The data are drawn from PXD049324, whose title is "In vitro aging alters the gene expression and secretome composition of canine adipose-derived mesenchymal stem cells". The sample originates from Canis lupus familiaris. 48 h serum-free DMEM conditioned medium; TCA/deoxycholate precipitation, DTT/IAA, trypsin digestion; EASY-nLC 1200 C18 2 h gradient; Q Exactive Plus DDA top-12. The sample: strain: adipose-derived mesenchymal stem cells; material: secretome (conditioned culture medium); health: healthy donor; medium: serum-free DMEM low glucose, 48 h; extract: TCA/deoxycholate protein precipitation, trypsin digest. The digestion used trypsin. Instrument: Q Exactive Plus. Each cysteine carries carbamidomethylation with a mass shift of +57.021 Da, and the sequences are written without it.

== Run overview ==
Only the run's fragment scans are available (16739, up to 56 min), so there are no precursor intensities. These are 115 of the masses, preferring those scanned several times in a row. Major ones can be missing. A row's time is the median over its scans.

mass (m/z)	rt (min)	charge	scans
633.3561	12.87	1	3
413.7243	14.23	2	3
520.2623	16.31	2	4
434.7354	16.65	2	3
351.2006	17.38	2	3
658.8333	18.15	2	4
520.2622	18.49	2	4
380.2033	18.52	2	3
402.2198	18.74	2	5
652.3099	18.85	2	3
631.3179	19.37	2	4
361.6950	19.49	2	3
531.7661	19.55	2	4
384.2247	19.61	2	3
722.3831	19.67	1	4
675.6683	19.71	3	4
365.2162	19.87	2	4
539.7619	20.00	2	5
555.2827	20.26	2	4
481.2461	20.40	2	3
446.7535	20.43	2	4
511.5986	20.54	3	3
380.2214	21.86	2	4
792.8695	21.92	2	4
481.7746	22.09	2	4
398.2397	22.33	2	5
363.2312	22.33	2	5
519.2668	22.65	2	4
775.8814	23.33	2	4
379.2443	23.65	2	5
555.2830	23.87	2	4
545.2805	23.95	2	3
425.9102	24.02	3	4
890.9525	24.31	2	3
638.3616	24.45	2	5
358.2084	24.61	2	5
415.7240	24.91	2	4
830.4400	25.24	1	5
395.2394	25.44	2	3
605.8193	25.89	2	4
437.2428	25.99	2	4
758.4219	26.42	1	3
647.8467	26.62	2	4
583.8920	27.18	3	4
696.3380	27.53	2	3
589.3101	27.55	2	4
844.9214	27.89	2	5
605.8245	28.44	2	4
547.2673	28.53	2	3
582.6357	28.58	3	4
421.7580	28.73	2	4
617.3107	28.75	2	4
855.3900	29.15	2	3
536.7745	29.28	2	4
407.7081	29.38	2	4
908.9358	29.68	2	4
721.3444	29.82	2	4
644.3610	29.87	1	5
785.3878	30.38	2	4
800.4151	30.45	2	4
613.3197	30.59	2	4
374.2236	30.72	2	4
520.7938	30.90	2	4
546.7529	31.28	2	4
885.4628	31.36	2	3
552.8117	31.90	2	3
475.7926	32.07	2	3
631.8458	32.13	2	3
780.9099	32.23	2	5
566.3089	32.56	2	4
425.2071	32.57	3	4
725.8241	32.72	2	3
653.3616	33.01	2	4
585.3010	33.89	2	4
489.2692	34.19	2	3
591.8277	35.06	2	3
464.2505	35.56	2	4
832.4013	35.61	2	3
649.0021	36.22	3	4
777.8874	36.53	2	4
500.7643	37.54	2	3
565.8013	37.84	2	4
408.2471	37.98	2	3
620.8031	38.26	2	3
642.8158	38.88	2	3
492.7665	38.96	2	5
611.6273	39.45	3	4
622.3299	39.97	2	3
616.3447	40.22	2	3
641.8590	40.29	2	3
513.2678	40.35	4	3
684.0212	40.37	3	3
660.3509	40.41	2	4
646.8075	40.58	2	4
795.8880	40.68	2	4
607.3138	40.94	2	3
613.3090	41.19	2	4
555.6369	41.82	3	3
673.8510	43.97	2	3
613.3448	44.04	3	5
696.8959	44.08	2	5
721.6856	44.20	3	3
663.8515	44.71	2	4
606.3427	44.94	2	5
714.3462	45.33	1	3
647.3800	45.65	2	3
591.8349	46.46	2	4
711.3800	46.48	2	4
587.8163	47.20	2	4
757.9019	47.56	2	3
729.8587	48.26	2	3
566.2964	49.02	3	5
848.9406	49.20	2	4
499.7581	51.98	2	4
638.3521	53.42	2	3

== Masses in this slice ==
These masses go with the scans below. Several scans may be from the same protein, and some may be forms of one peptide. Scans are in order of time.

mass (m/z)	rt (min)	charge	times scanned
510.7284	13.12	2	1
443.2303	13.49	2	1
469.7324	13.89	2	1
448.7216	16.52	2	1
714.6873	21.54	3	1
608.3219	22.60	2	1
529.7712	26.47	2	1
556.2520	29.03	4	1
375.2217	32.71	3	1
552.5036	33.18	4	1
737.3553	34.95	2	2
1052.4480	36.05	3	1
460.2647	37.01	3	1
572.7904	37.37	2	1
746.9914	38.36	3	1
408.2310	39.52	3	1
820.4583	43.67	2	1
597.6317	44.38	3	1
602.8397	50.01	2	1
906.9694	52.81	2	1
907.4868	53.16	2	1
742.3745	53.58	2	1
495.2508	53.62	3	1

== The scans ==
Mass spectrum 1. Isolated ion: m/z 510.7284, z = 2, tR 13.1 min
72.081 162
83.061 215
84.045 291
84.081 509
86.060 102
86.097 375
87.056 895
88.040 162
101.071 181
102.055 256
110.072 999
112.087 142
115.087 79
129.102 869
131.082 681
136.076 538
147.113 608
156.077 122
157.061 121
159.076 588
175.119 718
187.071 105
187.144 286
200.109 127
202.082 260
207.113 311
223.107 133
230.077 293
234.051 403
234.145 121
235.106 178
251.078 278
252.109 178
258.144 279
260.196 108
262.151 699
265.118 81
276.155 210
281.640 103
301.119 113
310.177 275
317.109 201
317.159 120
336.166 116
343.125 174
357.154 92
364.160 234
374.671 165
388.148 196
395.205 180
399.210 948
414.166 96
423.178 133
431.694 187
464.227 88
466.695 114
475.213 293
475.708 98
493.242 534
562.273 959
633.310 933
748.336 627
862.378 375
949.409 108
Fragment annotation:
- Imm-H, 110.072
- y4, 562.273
- y3, 399.210
- y5, 633.310
- Imm-N, 87.056
- y1, 175.119
- y2, 262.151
- a2, 131.082
- y6, 748.336
- b2, 159.076
- Imm-Y, 136.076
- y7, 862.378
- int. AY-CO, 207.113
- y8++, 475.213
- int. ND, 230.077
- int. SN, 202.082
- int. SND, 317.109
- b4, 388.148
- y7++, 431.694
- int. AY, 235.106
- y6++, 374.671
- Imm-D, 88.040
- Imm-R-NH3, 112.087
- y7-NH3++, 423.178
- y5++, 317.159
- y8-NH3++, 466.695
- y8, 949.409
- int. DA, 187.071
- y4++, 281.640
Interpretation: ASNDAYHSR 0.99
Protein: Cystatin domain-containing protein (A0A8C0P7S5)

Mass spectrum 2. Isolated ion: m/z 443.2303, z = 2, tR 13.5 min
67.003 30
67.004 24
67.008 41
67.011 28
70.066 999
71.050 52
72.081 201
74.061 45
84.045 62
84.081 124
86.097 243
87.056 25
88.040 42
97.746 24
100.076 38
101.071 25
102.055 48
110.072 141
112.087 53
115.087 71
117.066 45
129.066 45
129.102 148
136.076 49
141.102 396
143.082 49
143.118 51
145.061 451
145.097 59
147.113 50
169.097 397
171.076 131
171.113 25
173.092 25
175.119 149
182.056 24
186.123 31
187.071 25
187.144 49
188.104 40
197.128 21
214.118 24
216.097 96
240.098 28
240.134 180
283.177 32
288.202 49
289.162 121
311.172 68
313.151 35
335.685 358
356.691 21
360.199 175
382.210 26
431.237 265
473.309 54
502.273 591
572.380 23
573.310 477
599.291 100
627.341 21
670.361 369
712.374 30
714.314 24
Fragment annotation:
- Imm-P, 70.066
- y6, 502.273
- y7, 573.310
- b2, 145.061
- int. AP, 169.097
- int. AP-CO, 141.102
- y8, 670.361
- y8++, 335.685
- y5, 431.237
- int. APA, 240.134
- y4, 360.199
- y1, 175.119
- y3, 289.162
- b3, 216.097
- int. AA-CO, 115.087
- int. APAA, 311.172
- Imm-R-NH3, 112.087
- int. AA, 143.082
- int. GA, 129.066
- a2, 117.066
- a3, 188.104
- b4, 313.151
- int. PAAAA, 382.210
- int. GA-CO, 101.071
- int. AAA, 214.118
Interpretation: SGAPAAAAGGR 0.99
Protein: T-complex protein 1 subunit delta (CCT4, A0A8C0NST9)

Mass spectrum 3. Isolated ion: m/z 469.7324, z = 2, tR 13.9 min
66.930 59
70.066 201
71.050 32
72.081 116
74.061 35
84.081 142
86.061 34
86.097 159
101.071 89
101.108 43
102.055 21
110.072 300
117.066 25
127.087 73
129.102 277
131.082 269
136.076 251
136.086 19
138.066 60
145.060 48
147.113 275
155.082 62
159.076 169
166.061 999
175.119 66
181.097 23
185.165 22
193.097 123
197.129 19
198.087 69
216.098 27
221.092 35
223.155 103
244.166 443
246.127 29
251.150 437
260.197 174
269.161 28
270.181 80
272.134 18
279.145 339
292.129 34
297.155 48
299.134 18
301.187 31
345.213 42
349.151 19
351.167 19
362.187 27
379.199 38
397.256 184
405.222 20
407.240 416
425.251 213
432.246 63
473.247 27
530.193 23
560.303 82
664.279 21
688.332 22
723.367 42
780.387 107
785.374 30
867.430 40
Fragment annotation:
- y2, 244.166
- y1-H2O, 129.102
- y1, 147.113
- a2, 131.082
- Imm-Y, 136.076
- Imm-P, 70.066
- b2, 159.076
- Imm-K-NH3, 84.081
- y7, 780.387
- Imm-Q, 101.071
- y5, 560.303
- b3-H2O, 198.087
- y4, 432.246
- Imm-K, 101.108
- y3, 345.213
- y6, 723.367
- Imm-T, 74.061
- b3, 216.098
- y6++, 362.187
- int. GYQ, 349.151
Interpretation: ASGYQSTPK 0.99
Protein: Heparin binding growth factor (HDGF, A0A8P0SKS9)

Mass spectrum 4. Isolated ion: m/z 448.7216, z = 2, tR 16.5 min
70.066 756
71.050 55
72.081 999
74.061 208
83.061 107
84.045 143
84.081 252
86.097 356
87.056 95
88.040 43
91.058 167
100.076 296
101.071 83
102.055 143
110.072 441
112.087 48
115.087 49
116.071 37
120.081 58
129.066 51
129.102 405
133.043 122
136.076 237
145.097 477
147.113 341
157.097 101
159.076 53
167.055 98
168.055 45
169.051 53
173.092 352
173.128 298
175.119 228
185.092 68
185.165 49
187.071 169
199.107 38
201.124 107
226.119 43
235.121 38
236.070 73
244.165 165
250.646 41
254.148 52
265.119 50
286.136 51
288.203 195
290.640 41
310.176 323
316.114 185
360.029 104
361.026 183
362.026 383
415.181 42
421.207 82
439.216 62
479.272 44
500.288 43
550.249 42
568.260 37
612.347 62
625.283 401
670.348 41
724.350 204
Fragment annotation:
- Imm-V, 72.081
- a2, 145.097
- y1-H2O, 129.102
- y5, 625.283
- b2, 173.092
- y1, 147.113
- y2, 310.176
- Imm-K-NH3, 84.081
- Imm-Y, 136.076
- Imm-T, 74.061
- y6, 724.350
- int. GEE, 316.114
- a3, 244.165
- Imm-E-H2O, 84.045
- Imm-E, 102.055
- y3-H2O, 421.207
- y3, 439.216
- b3-H2O, 254.148
- int. VGEE, 415.181
- y4-H2O, 550.249
- y4, 568.260
Interpretation: ATVGEEYK 0.99
Protein: Tryptophan--tRNA ligase, cytoplasmic (WARS1, A0A8C0MJL8)

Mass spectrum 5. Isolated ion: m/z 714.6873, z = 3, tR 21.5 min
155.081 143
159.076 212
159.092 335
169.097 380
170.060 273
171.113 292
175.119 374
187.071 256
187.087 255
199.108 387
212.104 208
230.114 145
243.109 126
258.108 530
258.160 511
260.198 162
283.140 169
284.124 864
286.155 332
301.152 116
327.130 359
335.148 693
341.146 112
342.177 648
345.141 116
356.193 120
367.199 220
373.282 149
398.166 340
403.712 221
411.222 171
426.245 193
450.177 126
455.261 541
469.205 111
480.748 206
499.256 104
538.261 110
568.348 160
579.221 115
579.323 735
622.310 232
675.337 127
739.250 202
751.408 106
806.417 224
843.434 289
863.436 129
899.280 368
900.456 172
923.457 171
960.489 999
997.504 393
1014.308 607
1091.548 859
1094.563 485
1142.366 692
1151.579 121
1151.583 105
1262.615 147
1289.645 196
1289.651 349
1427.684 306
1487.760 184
Fragment annotation:
- y11, 1091.548
- y5, 579.323
- b3, 258.108
- y13, 1289.651
- b5-H2O, 398.166
- b2, 187.071
- y7-H2O++, 367.199
- a2, 159.076
- y15, 1487.760
- y9, 923.457
- a3, 230.114
- int. AASA, 301.152
- int. DAAS, 345.141
- int. PAGD, 341.146
- b6-H2O, 469.205
- y7, 751.408
Interpretation: ADAASAPAPTPTPAGDATPPTHK 0.90
Protein: Golgi reassembly stacking protein 2 (GORASP2, A0A8C0N2V7)

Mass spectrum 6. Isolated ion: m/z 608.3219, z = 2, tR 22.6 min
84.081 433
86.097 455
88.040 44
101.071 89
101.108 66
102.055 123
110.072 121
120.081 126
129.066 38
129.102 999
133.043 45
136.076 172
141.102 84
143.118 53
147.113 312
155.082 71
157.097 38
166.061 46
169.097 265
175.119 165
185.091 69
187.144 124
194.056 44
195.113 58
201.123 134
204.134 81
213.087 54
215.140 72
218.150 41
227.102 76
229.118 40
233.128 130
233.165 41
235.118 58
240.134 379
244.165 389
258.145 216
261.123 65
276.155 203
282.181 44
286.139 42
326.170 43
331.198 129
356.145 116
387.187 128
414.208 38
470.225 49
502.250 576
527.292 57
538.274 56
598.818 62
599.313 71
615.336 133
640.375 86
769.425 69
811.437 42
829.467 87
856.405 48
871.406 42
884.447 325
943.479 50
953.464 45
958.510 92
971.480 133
Fragment annotation:
- y1-H2O, 129.102
- Imm-L/I, 86.097
- Imm-K-NH3, 84.081
- y2, 244.165
- b8, 884.447
- y1, 147.113
- b9, 971.480
- y3, 331.198
- Imm-E, 102.055
- b6, 640.375
- parent-NH3++, 599.313
- b7, 769.425
- Imm-K, 101.108
- parent-H2O++, 598.818
- b5, 527.292
- a9, 943.479
- b9-H2O, 953.464
- Imm-D, 88.040
- b4, 414.208
Interpretation: RAGELLEDSPK selected as M+1 0.95
Protein: Heparin binding growth factor (HDGF, A0A8P0SKS9)

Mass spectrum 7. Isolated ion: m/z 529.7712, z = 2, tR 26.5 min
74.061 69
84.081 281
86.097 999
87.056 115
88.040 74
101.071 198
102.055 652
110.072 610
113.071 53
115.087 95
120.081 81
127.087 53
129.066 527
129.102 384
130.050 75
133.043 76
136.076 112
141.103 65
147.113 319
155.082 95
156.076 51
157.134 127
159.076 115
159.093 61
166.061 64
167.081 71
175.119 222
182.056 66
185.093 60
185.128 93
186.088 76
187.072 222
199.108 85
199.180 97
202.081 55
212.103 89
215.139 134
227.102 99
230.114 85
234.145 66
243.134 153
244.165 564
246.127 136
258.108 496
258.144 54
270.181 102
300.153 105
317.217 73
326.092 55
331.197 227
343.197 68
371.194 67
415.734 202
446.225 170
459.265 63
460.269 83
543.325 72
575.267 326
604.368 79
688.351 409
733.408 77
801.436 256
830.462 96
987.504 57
Fragment annotation:
- Imm-L/I, 86.097
- Imm-E, 102.055
- y2, 244.165
- b2, 129.066
- b3, 258.108
- y6, 688.351
- y1-H2O, 129.102
- y5, 575.267
- y1, 147.113
- Imm-K-NH3, 84.081
- y7, 801.436
- y3, 331.197
- int. GE, 187.072
- a2, 101.071
- y4, 446.225
- int. EL, 243.134
- int. EL-CO, 215.139
- int. GE-CO, 159.076
- int. GEL, 300.153
- a3, 230.114
- Imm-D, 88.040
- int. SP-H2O, 167.081
- a4, 343.197
- b4, 371.194
- int. SP, 185.093
- y9, 987.504
Interpretation: AGELLEDSPK 0.99
Protein: Heparin binding growth factor (HDGF, A0A8P0SKS9)

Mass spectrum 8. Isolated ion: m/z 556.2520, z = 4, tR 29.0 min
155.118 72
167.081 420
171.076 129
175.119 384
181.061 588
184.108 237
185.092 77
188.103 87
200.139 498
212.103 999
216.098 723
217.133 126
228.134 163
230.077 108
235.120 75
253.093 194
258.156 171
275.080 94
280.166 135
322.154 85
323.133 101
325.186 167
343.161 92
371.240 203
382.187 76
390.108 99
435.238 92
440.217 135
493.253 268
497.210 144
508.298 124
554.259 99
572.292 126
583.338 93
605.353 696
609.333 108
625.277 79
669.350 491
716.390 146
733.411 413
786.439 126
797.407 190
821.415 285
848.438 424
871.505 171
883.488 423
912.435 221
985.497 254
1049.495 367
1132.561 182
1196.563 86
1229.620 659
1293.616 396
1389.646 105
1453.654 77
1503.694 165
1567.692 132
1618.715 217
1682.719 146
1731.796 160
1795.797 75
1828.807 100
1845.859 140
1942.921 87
Fragment annotation:
- b2, 216.098
- y5-CH4SO, 605.353
- y10-CH4SO, 1229.620
- y5, 669.350
- y7-CH4SO, 848.438
- y6-CH4SO, 733.411
- y10, 1293.616
- y1, 175.119
- y8, 1049.495
- y8-CH4SO, 985.497
- y7, 912.435
- y13-CH4SO, 1618.715
- y3-CH4SO, 371.240
- y6, 797.407
- y9-CH4SO, 1132.561
- y2-CH4SO, 258.156
- int. PNL, 325.186
- y12-CH4SO, 1503.694
- y14-CH4SO, 1731.796
- y13, 1682.719
- int. PNLD, 440.217
- y12, 1567.692
- y4, 572.292
- y4-CH4SO, 508.298
- y11-CH4SO, 1389.646
- int. PNLDN, 554.259
- int. DNC, 390.108
- y3, 435.238
- int. NLD, 343.161
- a2, 188.103
- y9, 1196.563
- y2, 322.154
- int. PFHDQ, 625.277
- y11, 1453.654
- int. PFH, 382.187
- y14, 1795.797
Interpretation: SQPNLDNCPFHDQPHLM(ox)R 0.99
Protein: Cystatin domain-containing protein (A0A8C0P7S5)

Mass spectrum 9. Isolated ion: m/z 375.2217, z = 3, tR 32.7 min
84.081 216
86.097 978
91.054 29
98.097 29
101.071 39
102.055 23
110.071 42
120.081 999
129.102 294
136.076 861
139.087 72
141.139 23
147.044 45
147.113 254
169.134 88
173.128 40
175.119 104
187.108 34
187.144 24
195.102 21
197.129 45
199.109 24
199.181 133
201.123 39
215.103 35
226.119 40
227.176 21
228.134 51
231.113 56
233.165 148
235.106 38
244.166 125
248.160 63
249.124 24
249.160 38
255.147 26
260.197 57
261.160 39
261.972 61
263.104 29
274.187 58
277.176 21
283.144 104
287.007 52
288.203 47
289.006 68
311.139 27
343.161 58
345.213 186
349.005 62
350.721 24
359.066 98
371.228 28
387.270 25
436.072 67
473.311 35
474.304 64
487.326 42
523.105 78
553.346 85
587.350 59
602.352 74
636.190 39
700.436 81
Fragment annotation:
- Imm-F, 120.081
- Imm-L/I, 86.097
- Imm-Y, 136.076
- y1-H2O, 129.102
- y1, 147.113
- Imm-K-NH3, 84.081
- y3, 345.213
- int. FL-CO, 233.165
- int. LL-CO, 199.181
- a2, 283.144
- y6, 700.436
- y2, 248.160
- y5, 587.350
- int. LN, 228.134
- int. FL, 261.160
- y4, 473.311
- b2, 311.139
- int. PT, 199.109
- y6++, 350.721
- int. LL, 227.176
Interpretation: YFLLNKPTK 0.90; or YLFINKPTK 0.05
More than one sequence is compatible with the scan.
Protein: N-acetyllactosaminide alpha-1,3-galactosyltransferase (GGTA1, A0A8C0PXG0)

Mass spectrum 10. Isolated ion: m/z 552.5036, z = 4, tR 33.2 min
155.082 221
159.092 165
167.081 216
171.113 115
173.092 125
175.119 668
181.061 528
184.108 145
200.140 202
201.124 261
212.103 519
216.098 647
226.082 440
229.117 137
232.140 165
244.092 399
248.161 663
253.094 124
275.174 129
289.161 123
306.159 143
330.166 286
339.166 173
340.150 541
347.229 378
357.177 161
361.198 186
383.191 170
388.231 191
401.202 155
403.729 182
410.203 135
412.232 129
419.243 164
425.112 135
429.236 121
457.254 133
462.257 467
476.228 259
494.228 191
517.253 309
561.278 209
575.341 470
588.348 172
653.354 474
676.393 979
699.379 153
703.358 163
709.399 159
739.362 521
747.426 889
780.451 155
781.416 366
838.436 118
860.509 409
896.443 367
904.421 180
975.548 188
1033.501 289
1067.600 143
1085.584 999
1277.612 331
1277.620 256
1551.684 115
Fragment annotation:
- y1, 175.119
- b2, 216.098
- y5, 653.354
- y7, 896.443
- y6, 781.416
- y8++, 517.253
- y8, 1033.501
- y10, 1277.620
- y3, 419.243
- y2, 306.159
- y12, 1551.684
Interpretation: SQPNLDNCPFHDQPHLMR selected as M+1 0.99
Protein: Cystatin domain-containing protein (A0A8C0P7S5)

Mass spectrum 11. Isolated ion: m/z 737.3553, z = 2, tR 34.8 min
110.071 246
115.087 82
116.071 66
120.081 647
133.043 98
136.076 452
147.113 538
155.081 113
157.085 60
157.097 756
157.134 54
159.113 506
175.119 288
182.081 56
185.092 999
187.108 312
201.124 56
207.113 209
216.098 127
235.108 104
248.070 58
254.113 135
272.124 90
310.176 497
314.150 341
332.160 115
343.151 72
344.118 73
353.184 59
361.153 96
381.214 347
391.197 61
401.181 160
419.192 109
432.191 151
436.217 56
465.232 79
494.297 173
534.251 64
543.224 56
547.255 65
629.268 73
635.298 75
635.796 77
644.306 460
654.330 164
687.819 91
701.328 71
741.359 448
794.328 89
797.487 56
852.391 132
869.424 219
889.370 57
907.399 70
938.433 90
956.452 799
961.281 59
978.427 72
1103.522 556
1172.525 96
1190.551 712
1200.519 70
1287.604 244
Fragment annotation:
- int. SP, 185.092
- y8, 956.452
- int. SP-CO, 157.097
- y10, 1190.551
- Imm-F, 120.081
- y9, 1103.522
- y1, 147.113
- a2, 159.113
- y2, 310.176
- y11++, 644.306
- Imm-Y, 136.076
- y6, 741.359
- y3, 381.214
- int. PSF-H2O, 314.150
- b2, 187.108
- y11, 1287.604
- y7, 869.424
- int. SF-CO, 207.113
- y4, 494.297
- y5, 654.330
- int. SCLA, 432.191
- int. SPS-H2O, 254.113
- y7-NH3, 852.391
- int. SQ, 216.098
- int. PSF, 332.160
- int. SPSF, 419.192
- int. SF, 235.108
- Imm-C(cam), 133.043
- int. SCL, 361.153
- y12++, 687.819
- y8-H2O, 938.433
- int. SPS, 272.124
- y11-NH3++, 635.796
- y11-H2O++, 635.298
- int. PSFSQ, 547.255
- b4-H2O, 353.184
- int. SC, 248.070
Interpretation: VSPSFSQSCLAYK 0.99
Protein: Autotaxin (ENPP2, A0A8C0YTW1)

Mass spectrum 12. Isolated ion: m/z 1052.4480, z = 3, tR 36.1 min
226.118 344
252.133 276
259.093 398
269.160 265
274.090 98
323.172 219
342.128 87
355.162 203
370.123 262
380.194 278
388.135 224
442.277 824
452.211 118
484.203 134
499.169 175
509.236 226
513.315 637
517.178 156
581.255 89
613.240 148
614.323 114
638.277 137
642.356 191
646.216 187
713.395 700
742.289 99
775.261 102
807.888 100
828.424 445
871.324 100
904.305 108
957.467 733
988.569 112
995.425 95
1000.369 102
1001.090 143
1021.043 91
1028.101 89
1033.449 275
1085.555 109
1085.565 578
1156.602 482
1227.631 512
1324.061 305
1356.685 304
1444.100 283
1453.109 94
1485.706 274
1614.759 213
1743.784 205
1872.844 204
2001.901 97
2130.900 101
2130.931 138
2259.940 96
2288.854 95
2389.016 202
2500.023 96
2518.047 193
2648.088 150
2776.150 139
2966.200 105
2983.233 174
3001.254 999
Fragment annotation:
- y26, 3001.254
- y4, 442.277
- y9, 957.467
- y7, 713.395
- y5, 513.315
- y12, 1227.631
- y11, 1156.602
- y8, 828.424
- int. EE, 259.093
- int. PQ, 226.118
- y23++, 1324.061
- y13, 1356.685
- y25-NH3++, 1444.100
- b4, 380.194
- b3, 252.133
- y14, 1485.706
- int. EEE-H2O, 370.123
- b5, 509.236
- int. EEE, 388.135
- int. PPQ, 323.172
- y15, 1614.759
- y16, 1743.784
- y17, 1872.844
- int. PQE, 355.162
- y21, 2389.016
- y22, 2518.047
- y6, 642.356
- y26-H2O, 2983.233
- int. EEEE, 517.178
- y26+++, 1001.090
- y24, 2776.150
- y19, 2130.931
- b6, 638.277
- int. PQEE, 484.203
- int. PPQE, 452.211
- y12++, 614.323
- y10, 1085.555
- y15++, 807.888
- int. PQEEEE, 742.289
- y18, 2001.901
- y20, 2259.940
- y22-H2O, 2500.023
- int. PPQEE, 581.255
Interpretation: GPPQEEEEEEEEEEEEAAKEDAEAPGIR 0.99
Protein: Heparin binding growth factor (HDGF, A0A8P0SKS9)

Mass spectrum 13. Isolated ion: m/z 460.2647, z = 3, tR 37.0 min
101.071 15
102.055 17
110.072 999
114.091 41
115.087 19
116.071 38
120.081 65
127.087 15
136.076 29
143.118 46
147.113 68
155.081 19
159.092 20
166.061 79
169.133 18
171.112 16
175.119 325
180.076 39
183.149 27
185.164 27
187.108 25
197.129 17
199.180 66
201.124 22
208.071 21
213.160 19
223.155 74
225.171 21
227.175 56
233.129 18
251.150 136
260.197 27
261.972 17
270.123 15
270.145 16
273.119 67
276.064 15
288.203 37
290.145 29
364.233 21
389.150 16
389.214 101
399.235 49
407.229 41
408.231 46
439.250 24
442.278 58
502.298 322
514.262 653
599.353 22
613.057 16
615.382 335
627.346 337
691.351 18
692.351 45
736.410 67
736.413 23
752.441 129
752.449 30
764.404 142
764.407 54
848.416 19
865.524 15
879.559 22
Fragment annotation:
- Imm-H, 110.072
- b4, 514.262
- b5, 627.346
- y5, 615.382
- y1, 175.119
- y4, 502.298
- b6, 764.404
- int. IH, 251.150
- y6, 752.441
- y3, 389.214
- int. IH-CO, 223.155
- y2-NH3, 273.119
- a6, 736.410
- int. LL-CO, 199.180
- int. LL, 227.175
- b3, 399.235
- y10+++, 408.231
- y2, 290.145
- int. LV-CO, 185.164
- b7++, 439.250
- a5, 599.353
- int. IHL, 364.233
- int. LV, 213.160
- Imm-E, 102.055
- y7, 865.524
- b2-NH3++, 127.087
Interpretation: RIEDIHLLVDR 0.99
Protein: Autotaxin (ENPP2, A0A8C0YTW1)

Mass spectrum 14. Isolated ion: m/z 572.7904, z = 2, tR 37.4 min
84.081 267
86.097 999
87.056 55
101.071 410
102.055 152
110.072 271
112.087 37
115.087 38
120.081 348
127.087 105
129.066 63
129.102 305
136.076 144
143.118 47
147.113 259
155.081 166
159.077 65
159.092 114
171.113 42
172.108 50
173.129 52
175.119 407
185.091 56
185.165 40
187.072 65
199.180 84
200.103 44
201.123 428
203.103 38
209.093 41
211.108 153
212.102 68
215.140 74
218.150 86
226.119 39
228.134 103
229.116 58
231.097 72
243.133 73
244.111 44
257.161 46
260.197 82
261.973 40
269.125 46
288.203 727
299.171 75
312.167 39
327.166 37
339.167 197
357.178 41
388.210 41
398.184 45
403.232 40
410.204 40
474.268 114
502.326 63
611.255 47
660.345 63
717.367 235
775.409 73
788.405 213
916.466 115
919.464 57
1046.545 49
Fragment annotation:
- Imm-L/I, 86.097
- y2, 288.203
- a2, 201.123
- Imm-Q, 101.071
- y1, 175.119
- y6, 717.367
- y7, 788.405
- b3-H2O, 339.167
- b2-H2O, 211.108
- a1, 102.055
- y8, 916.466
- y4, 474.268
- Imm-W, 159.092
- int. VQ, 228.134
- int. VQA, 299.171
- int. AD, 187.072
- int. AD-CO, 159.077
- y5, 660.345
- int. AG, 129.066
- b2, 229.116
- int. QA-CO, 172.108
- int. QA, 200.103
- b3, 357.178
- b4-H2O, 410.204
- y3, 403.232
- Imm-R-NH3, 112.087
Interpretation: EVQAGWADIR 0.99
Protein: Matrix metalloproteinase-19 (MMP19, A0A8C0PZW6)

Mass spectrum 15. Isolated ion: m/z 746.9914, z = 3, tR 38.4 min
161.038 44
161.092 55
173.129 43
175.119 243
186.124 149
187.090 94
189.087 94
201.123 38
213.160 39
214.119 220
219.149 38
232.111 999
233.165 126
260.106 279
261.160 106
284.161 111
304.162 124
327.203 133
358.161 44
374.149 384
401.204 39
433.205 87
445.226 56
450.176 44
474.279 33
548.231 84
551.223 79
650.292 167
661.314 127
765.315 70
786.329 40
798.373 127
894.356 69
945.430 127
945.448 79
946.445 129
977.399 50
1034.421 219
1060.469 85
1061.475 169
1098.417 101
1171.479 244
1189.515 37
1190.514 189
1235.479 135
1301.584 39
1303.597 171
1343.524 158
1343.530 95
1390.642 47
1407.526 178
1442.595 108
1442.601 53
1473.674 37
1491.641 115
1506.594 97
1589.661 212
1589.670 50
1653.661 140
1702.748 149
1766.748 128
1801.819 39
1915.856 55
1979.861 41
Fragment annotation:
- a2, 232.111
- b3, 374.149
- b2, 260.106
- y10-CH4SO, 1171.479
- y1, 175.119
- int. VN, 214.119
- y9-CH4SO, 1034.421
- y14-CH4SO, 1589.661
- y12, 1407.526
- y5, 650.292
- y12-CH4SO, 1343.524
- y15-CH4SO, 1702.748
- int. VN-CO, 186.124
- y14, 1653.661
- y10, 1235.479
- int. NVI, 327.203
- y15, 1766.748
- int. IF-CO, 233.165
- y13-CH4SO, 1442.595
- int. IF, 261.160
- y9, 1098.417
- y13, 1506.594
- y4, 551.223
- y6, 765.315
- y7, 894.356
- y17-CH4SO, 1915.856
- b14, 1589.670
- y8-CH4SO, 977.399
- y3, 450.176
- int. VT-CO, 173.129
- y17, 1979.861
- b14-H2O++, 786.329
- y16-CH4SO, 1801.819
- int. VI, 213.160
- int. VT, 201.123
Interpretation: CVNVIFVGDHGM(ox)EDVTCDR 0.99
Protein: Autotaxin (ENPP2, A0A8C0YTW1)
Another precursor seems to contribute: TSLEDFHLDEER [z=2] - b2 189.087, y2 304.162, y3 433.205, y4 548.231, y5 661.314, y6 798.373, y7 945.448, y8 1060.469, y9 1189.515

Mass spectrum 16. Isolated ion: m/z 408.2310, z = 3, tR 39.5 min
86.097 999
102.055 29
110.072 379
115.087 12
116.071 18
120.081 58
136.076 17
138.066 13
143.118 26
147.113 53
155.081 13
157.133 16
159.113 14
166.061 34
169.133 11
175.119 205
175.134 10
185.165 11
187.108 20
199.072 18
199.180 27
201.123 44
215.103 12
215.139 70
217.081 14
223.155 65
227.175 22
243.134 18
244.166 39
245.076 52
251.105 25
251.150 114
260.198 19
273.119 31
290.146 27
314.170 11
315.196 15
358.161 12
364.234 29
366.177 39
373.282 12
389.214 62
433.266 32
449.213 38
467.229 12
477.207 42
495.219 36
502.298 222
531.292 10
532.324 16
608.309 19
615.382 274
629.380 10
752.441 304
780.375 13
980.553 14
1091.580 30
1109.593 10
Relative to scan 13, this peptide measures about 156.10 Da lighter. Recurring here: scan 13's y1, y2, y3, y4, y5 and y6. Shifted by that mass: that scan's b3 to 243.134 (b2 here), b4 to 358.161 (b3 here), b6 to 608.309 (b5 here).
Fragment annotation:
- Imm-L/I, 86.097
- Imm-H, 110.072
- y6, 752.441
- y5, 615.382
- y4, 502.298
- y1, 175.119
- int. IH, 251.150
- a2, 215.139
- int. IH-CO, 223.155
- y3, 389.214
- int. ED, 245.076
- int. DIH, 366.177
- int. EDIH, 495.219
- y7++, 433.266
- y2-NH3, 273.119
- y9-H2O, 1091.580
- Imm-E, 102.055
- int. IHL, 364.234
- y2, 290.146
- int. LL-CO, 199.180
- int. LL, 227.175
- int. VD-CO, 187.108
- b5, 608.309
- b2, 243.134
- y8, 980.553
- int. ED-CO, 217.081
- int. VD, 215.103
- b3, 358.161
- y9, 1109.593
Interpretation: IEDIHLLVDR 0.99
Protein: Autotaxin (ENPP2, A0A8C0YTW1)

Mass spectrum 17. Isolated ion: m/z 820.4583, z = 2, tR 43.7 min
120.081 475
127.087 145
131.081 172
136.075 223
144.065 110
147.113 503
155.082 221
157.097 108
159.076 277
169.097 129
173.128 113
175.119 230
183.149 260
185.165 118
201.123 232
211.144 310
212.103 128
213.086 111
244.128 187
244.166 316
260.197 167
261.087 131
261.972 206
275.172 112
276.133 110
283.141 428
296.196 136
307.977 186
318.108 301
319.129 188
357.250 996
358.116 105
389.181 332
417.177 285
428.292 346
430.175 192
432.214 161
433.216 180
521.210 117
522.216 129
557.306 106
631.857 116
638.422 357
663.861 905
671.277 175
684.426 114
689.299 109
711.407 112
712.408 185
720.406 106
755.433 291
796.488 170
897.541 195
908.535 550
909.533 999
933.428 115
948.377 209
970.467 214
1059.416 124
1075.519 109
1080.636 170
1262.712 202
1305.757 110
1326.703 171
Fragment annotation:
- y3, 357.250
- y13++, 663.861
- y1, 147.113
- int. PGQ, 283.141
- y6, 638.422
- y4, 428.292
- b2, 201.123
- y13-CH4SO, 1262.712
- y9, 897.541
- int. PGQM(ox), 430.175
- y13, 1326.703
- y8, 796.488
- y2, 260.197
- b3-H2O, 296.196
- y13-CH4SO++, 631.857
- a2, 173.128
- y14-H2O++, 711.407
- y14++, 720.406
Interpretation: ISLPGQM(ox)TGTPIAPLK 0.99
Protein: Golgi reassembly stacking protein 2 (GORASP2, A0A8C0N2V7)

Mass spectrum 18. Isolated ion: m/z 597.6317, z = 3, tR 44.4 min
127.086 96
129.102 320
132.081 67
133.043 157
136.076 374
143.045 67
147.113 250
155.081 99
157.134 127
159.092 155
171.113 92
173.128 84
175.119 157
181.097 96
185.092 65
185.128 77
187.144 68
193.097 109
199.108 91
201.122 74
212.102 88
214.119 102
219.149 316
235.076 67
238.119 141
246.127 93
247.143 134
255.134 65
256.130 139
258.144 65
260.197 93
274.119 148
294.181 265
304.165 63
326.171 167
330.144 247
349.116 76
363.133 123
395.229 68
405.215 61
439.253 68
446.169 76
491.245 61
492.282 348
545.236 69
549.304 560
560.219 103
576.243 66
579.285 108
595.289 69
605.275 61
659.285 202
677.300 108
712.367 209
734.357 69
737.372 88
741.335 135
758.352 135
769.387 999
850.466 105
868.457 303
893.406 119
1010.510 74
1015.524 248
Fragment annotation:
- y7, 769.387
- y5, 549.304
- Imm-Y, 136.076
- y4, 492.282
- y1-H2O, 129.102
- int. VF-CO, 219.149
- y8, 868.457
- y2, 294.181
- y1, 147.113
- y9, 1015.524
- y6, 712.367
- b6-H2O, 659.285
- int. GPT-H2O, 238.119
- int. GPT, 256.130
- b7-H2O, 758.352
- int. VF, 247.143
- int. SM(ox)Q, 363.133
- b2, 214.119
- int. GP, 155.081
- int. GP-CO, 127.086
- int. PT-H2O, 181.097
- int. PT-CO, 171.113
- int. PT, 199.108
- int. TV-CO, 173.128
- int. NSM(ox), 349.116
- int. TV, 201.122
- y3, 395.229
- int. SM(ox), 235.076
- b5, 576.243
- int. FVG, 304.165
Interpretation: VNSM(ox)QTVFVGYGPTFK 0.99
Protein: Autotaxin (ENPP2, A0A8C0YTW1)

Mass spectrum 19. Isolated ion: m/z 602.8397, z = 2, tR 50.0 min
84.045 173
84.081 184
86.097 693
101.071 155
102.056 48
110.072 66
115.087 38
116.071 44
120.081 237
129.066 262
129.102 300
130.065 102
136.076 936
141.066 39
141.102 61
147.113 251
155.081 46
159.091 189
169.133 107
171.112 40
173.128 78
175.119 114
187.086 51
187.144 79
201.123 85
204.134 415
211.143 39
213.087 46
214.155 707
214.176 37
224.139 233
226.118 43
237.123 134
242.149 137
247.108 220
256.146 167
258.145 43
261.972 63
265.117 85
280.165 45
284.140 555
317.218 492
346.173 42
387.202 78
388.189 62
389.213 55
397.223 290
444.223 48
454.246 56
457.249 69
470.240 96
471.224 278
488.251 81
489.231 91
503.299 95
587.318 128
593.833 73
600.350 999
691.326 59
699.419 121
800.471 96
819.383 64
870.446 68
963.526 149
Fragment annotation:
- y5, 600.350
- Imm-Y, 136.076
- a2, 214.155
- Imm-L/I, 86.097
- int. PW, 284.140
- y3, 317.218
- y2, 204.134
- y1-H2O, 129.102
- int. PWL, 397.223
- y1, 147.113
- b2-H2O, 224.139
- int. YT-H2O, 247.108
- Imm-W, 159.091
- Imm-K-NH3, 84.081
- Imm-Q-NH3, 84.045
- int. PW-CO, 256.146
- a1, 101.071
- y8, 963.526
- b2, 242.149
- int. YT-CO, 237.123
- b5-H2O, 587.318
- y6, 699.419
- y7, 800.471
- y4, 503.299
- b4-NH3, 489.231
- int. TV, 201.123
- int. YT, 265.117
- b4-H2O, 488.251
- int. TV-CO, 173.128
- b3-H2O, 387.202
- parent-H2O++, 593.833
- b7-H2O, 870.446
- b3-NH3, 388.189
- int. PWLG, 454.246
- int. LG, 171.112
Interpretation: QIYTVPWLGK 0.99
Protein: Cystatin domain-containing protein (A0A8C0P7S5)

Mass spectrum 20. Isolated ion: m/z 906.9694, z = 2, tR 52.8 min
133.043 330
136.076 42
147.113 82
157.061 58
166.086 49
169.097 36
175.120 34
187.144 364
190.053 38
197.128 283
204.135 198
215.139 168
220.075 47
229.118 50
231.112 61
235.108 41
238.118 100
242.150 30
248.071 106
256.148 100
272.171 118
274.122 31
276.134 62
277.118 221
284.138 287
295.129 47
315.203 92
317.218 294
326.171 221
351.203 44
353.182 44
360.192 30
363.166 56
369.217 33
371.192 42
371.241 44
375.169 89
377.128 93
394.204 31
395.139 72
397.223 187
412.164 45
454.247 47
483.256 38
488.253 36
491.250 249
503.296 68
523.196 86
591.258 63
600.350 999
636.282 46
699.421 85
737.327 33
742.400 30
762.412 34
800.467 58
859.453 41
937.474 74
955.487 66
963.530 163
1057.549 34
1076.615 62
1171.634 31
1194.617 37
Against scan 19, the neutral mass is about 608.26 Da heavier. The peaks in common include scan 19's y1, y2, y3, y4, y5, y6, y7 and y8.
Fragment annotation:
- y5, 600.350
- a2, 187.144
- Imm-C(cam), 133.043
- y3, 317.218
- int. PW, 284.138
- b2-H2O, 197.128
- y2, 204.135
- int. PWL, 397.223
- b2, 215.139
- y8, 963.530
- int. CS, 248.071
- int. CSF-H2O, 377.128
- b3, 375.169
- int. CSFQ, 523.196
- y6, 699.421
- y1, 147.113
- int. CSF, 395.139
- y4, 503.296
- b5-H2O, 591.258
- y9, 1076.615
- int. FQ, 276.134
- y7, 800.467
- int. SFQ, 363.166
- int. CS-CO, 220.075
- int. PWLG, 454.247
- Imm-Y, 136.076
- int. SF, 235.108
- b6, 737.327
- int. LC, 274.122
- int. QI, 242.150
Interpretation: TLCSFQIYTVPWLGK 0.99
Protein: Cystatin domain-containing protein (A0A8C0P7S5)

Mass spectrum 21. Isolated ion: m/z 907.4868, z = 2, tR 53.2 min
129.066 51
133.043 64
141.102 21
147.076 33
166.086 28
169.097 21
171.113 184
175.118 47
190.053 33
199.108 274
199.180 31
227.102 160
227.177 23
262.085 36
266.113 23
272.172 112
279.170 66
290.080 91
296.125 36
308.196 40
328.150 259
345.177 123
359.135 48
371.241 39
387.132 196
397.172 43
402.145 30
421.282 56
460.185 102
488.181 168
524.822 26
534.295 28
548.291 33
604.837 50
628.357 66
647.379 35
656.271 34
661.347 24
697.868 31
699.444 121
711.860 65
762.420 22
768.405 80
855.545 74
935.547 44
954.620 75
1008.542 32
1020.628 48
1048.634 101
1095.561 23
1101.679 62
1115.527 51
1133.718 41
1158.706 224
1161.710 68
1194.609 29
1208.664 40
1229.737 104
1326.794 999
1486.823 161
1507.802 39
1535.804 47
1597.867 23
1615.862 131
Fragment annotation:
- y12, 1326.794
- b2, 199.108
- b3, 328.150
- y10, 1158.706
- int. PEC, 387.132
- a2, 171.113
- b4, 488.181
- y13, 1486.823
- int. PE, 227.102
- y14, 1615.862
- y6, 699.444
- y11, 1229.737
- a4, 460.185
- int. EC, 290.080
- b14++, 768.405
- y8, 954.620
- y7, 855.545
- y2, 279.170
- int. PAGFVR, 628.357
- b13++, 711.860
- Imm-C(cam), 133.043
- y9, 1101.679
- int. PPLI, 421.282
- b10, 1115.527
- int. AG, 129.066
- b14, 1535.804
- int. PPL, 308.196
- a14, 1507.802
- int. EC-CO, 262.085
- b6, 656.271
- int. LI-CO, 199.180
- y1, 166.086
- y14-H2O, 1597.867
- int. LI, 227.177
- int. PA-CO, 141.102
- int. PA, 169.097
Interpretation: TPECPAGFVRPPLIIF 0.99
Protein: Autotaxin (ENPP2, A0A8C0YTW1)

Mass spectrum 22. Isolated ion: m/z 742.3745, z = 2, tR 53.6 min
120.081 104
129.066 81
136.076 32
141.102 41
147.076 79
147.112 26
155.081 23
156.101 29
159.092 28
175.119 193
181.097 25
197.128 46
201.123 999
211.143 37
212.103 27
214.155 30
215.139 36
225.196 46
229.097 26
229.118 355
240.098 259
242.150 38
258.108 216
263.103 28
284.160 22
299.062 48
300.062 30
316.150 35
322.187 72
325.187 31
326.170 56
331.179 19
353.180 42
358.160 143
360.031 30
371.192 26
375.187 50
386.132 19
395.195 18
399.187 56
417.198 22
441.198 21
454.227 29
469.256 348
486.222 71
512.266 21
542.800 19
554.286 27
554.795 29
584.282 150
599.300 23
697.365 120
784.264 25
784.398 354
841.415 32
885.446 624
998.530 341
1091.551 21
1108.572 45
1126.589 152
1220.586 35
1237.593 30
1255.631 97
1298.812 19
Fragment annotation:
- a2, 201.123
- y7, 885.446
- b2, 229.118
- y6, 784.398
- y3, 469.256
- y8, 998.530
- int. EQ-H2O, 240.098
- int. EQ, 258.108
- y1, 175.119
- y9, 1126.589
- y4, 584.282
- b3, 358.160
- y5, 697.365
- Imm-F, 120.081
- y10, 1255.631
- y2, 322.187
- b4, 486.222
- int. LT-H2O, 197.128
- y9-H2O, 1108.572
- int. IEQ-H2O, 353.180
- int. QL, 242.150
- int. LT, 215.139
- int. SLD, 316.150
- int. QL-CO, 214.155
- y9-H2O++, 554.795
- int. DF, 263.103
- int. IEQ, 371.192
- b5, 599.300
- int. TSLD, 417.198
Interpretation: DIEQLTSLDFFR 0.99
Protein: Autotaxin (ENPP2, A0A8C0YTW1)

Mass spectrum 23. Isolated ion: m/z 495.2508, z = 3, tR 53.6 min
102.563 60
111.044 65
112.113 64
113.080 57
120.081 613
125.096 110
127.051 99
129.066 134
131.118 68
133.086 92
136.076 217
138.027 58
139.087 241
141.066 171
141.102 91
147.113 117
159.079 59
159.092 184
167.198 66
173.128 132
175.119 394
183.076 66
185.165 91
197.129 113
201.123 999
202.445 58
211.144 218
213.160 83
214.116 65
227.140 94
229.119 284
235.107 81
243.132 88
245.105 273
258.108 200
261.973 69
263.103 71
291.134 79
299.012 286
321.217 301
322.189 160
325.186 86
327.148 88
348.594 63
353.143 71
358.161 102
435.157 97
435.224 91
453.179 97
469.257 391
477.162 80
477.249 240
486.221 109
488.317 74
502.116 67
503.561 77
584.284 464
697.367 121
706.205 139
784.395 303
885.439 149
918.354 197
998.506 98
Same neutral mass as scan 22, at another charge and at about the same time. The peaks in common include that scan's b4, y1, y2, y3, y4, y5, y6 and y7.
Fragment annotation:
- a2, 201.123
- Imm-F, 120.081
- y4, 584.284
- y1, 175.119
- y3, 469.257
- y6, 784.395
- b2, 229.119
- int. EQ, 258.108
- y2, 322.189
- y7, 885.439
- y5, 697.367
- b4, 486.221
- b3, 358.161
- int. IE, 243.132
- int. DF-CO, 235.107
- int. DF, 263.103
Interpretation: DIEQLTSLDFFR 0.99
Protein: Autotaxin (ENPP2, A0A8C0YTW1)

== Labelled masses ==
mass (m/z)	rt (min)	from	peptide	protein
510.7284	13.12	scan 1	ASNDAYHSR	Cystatin domain-containing protein (A0A8C0P7S5)
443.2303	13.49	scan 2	SGAPAAAAGGR	CCT4
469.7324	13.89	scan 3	ASGYQSTPK	HDGF
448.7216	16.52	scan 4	ATVGEEYK	WARS1
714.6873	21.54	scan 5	ADAASAPAPTPTPAGDATPPTHK	GORASP2
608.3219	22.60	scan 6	RAGELLEDSPK selected as M+1	HDGF
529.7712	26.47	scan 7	AGELLEDSPK	HDGF
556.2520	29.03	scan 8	SQPNLDNCPFHDQPHLM(ox)R	Cystatin domain-containing protein (A0A8C0P7S5)
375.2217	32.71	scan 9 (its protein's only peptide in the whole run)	YFLLNKPTK	GGTA1 (rests on one peptide)
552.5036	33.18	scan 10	SQPNLDNCPFHDQPHLMR selected as M+1	Cystatin domain-containing protein (A0A8C0P7S5)
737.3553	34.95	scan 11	VSPSFSQSCLAYK	ENPP2
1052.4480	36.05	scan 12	GPPQEEEEEEEEEEEEAAKEDAEAPGIR	HDGF
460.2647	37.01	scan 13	RIEDIHLLVDR	ENPP2
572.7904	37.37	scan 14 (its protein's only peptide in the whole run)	EVQAGWADIR	MMP19 (rests on one peptide)
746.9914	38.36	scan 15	CVNVIFVGDHGM(ox)EDVTCDR	ENPP2
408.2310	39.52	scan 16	IEDIHLLVDR	ENPP2
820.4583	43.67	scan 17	ISLPGQM(ox)TGTPIAPLK	GORASP2
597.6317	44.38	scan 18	VNSM(ox)QTVFVGYGPTFK	ENPP2
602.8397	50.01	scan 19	QIYTVPWLGK	Cystatin domain-containing protein (A0A8C0P7S5)
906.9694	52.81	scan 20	TLCSFQIYTVPWLGK	Cystatin domain-containing protein (A0A8C0P7S5)
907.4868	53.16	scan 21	TPECPAGFVRPPLIIF	ENPP2
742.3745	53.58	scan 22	DIEQLTSLDFFR	ENPP2
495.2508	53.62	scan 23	DIEQLTSLDFFR	ENPP2

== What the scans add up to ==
- Scans 1, 8, 10, 19 and 20: 4 peptides of Cystatin domain-containing protein (A0A8C0P7S5). These scans cover residues 221-229, 260-277 and 279-293 of its 304 residues.
- Scans 3, 6, 7 and 12: 4 peptides of Heparin binding growth factor (HDGF, A0A8P0SKS9). These scans cover residues 97-105, 157-167 and 209-236 of its 295 residues.
- Scans 5 and 17: 2 peptides of Golgi reassembly stacking protein 2 (GORASP2, A0A8C0N2V7). These scans cover residues 213-228 and 405-427 of its 459 residues.
- Scans 11, 13, 15, 16, 18, 21, 22 and 23: 7 peptides of Autotaxin (ENPP2, A0A8C0YTW1). These scans cover residues 249-264, 498-516, 587-597, 628-643, 831-843 and 1001-1012 of its 1035 residues.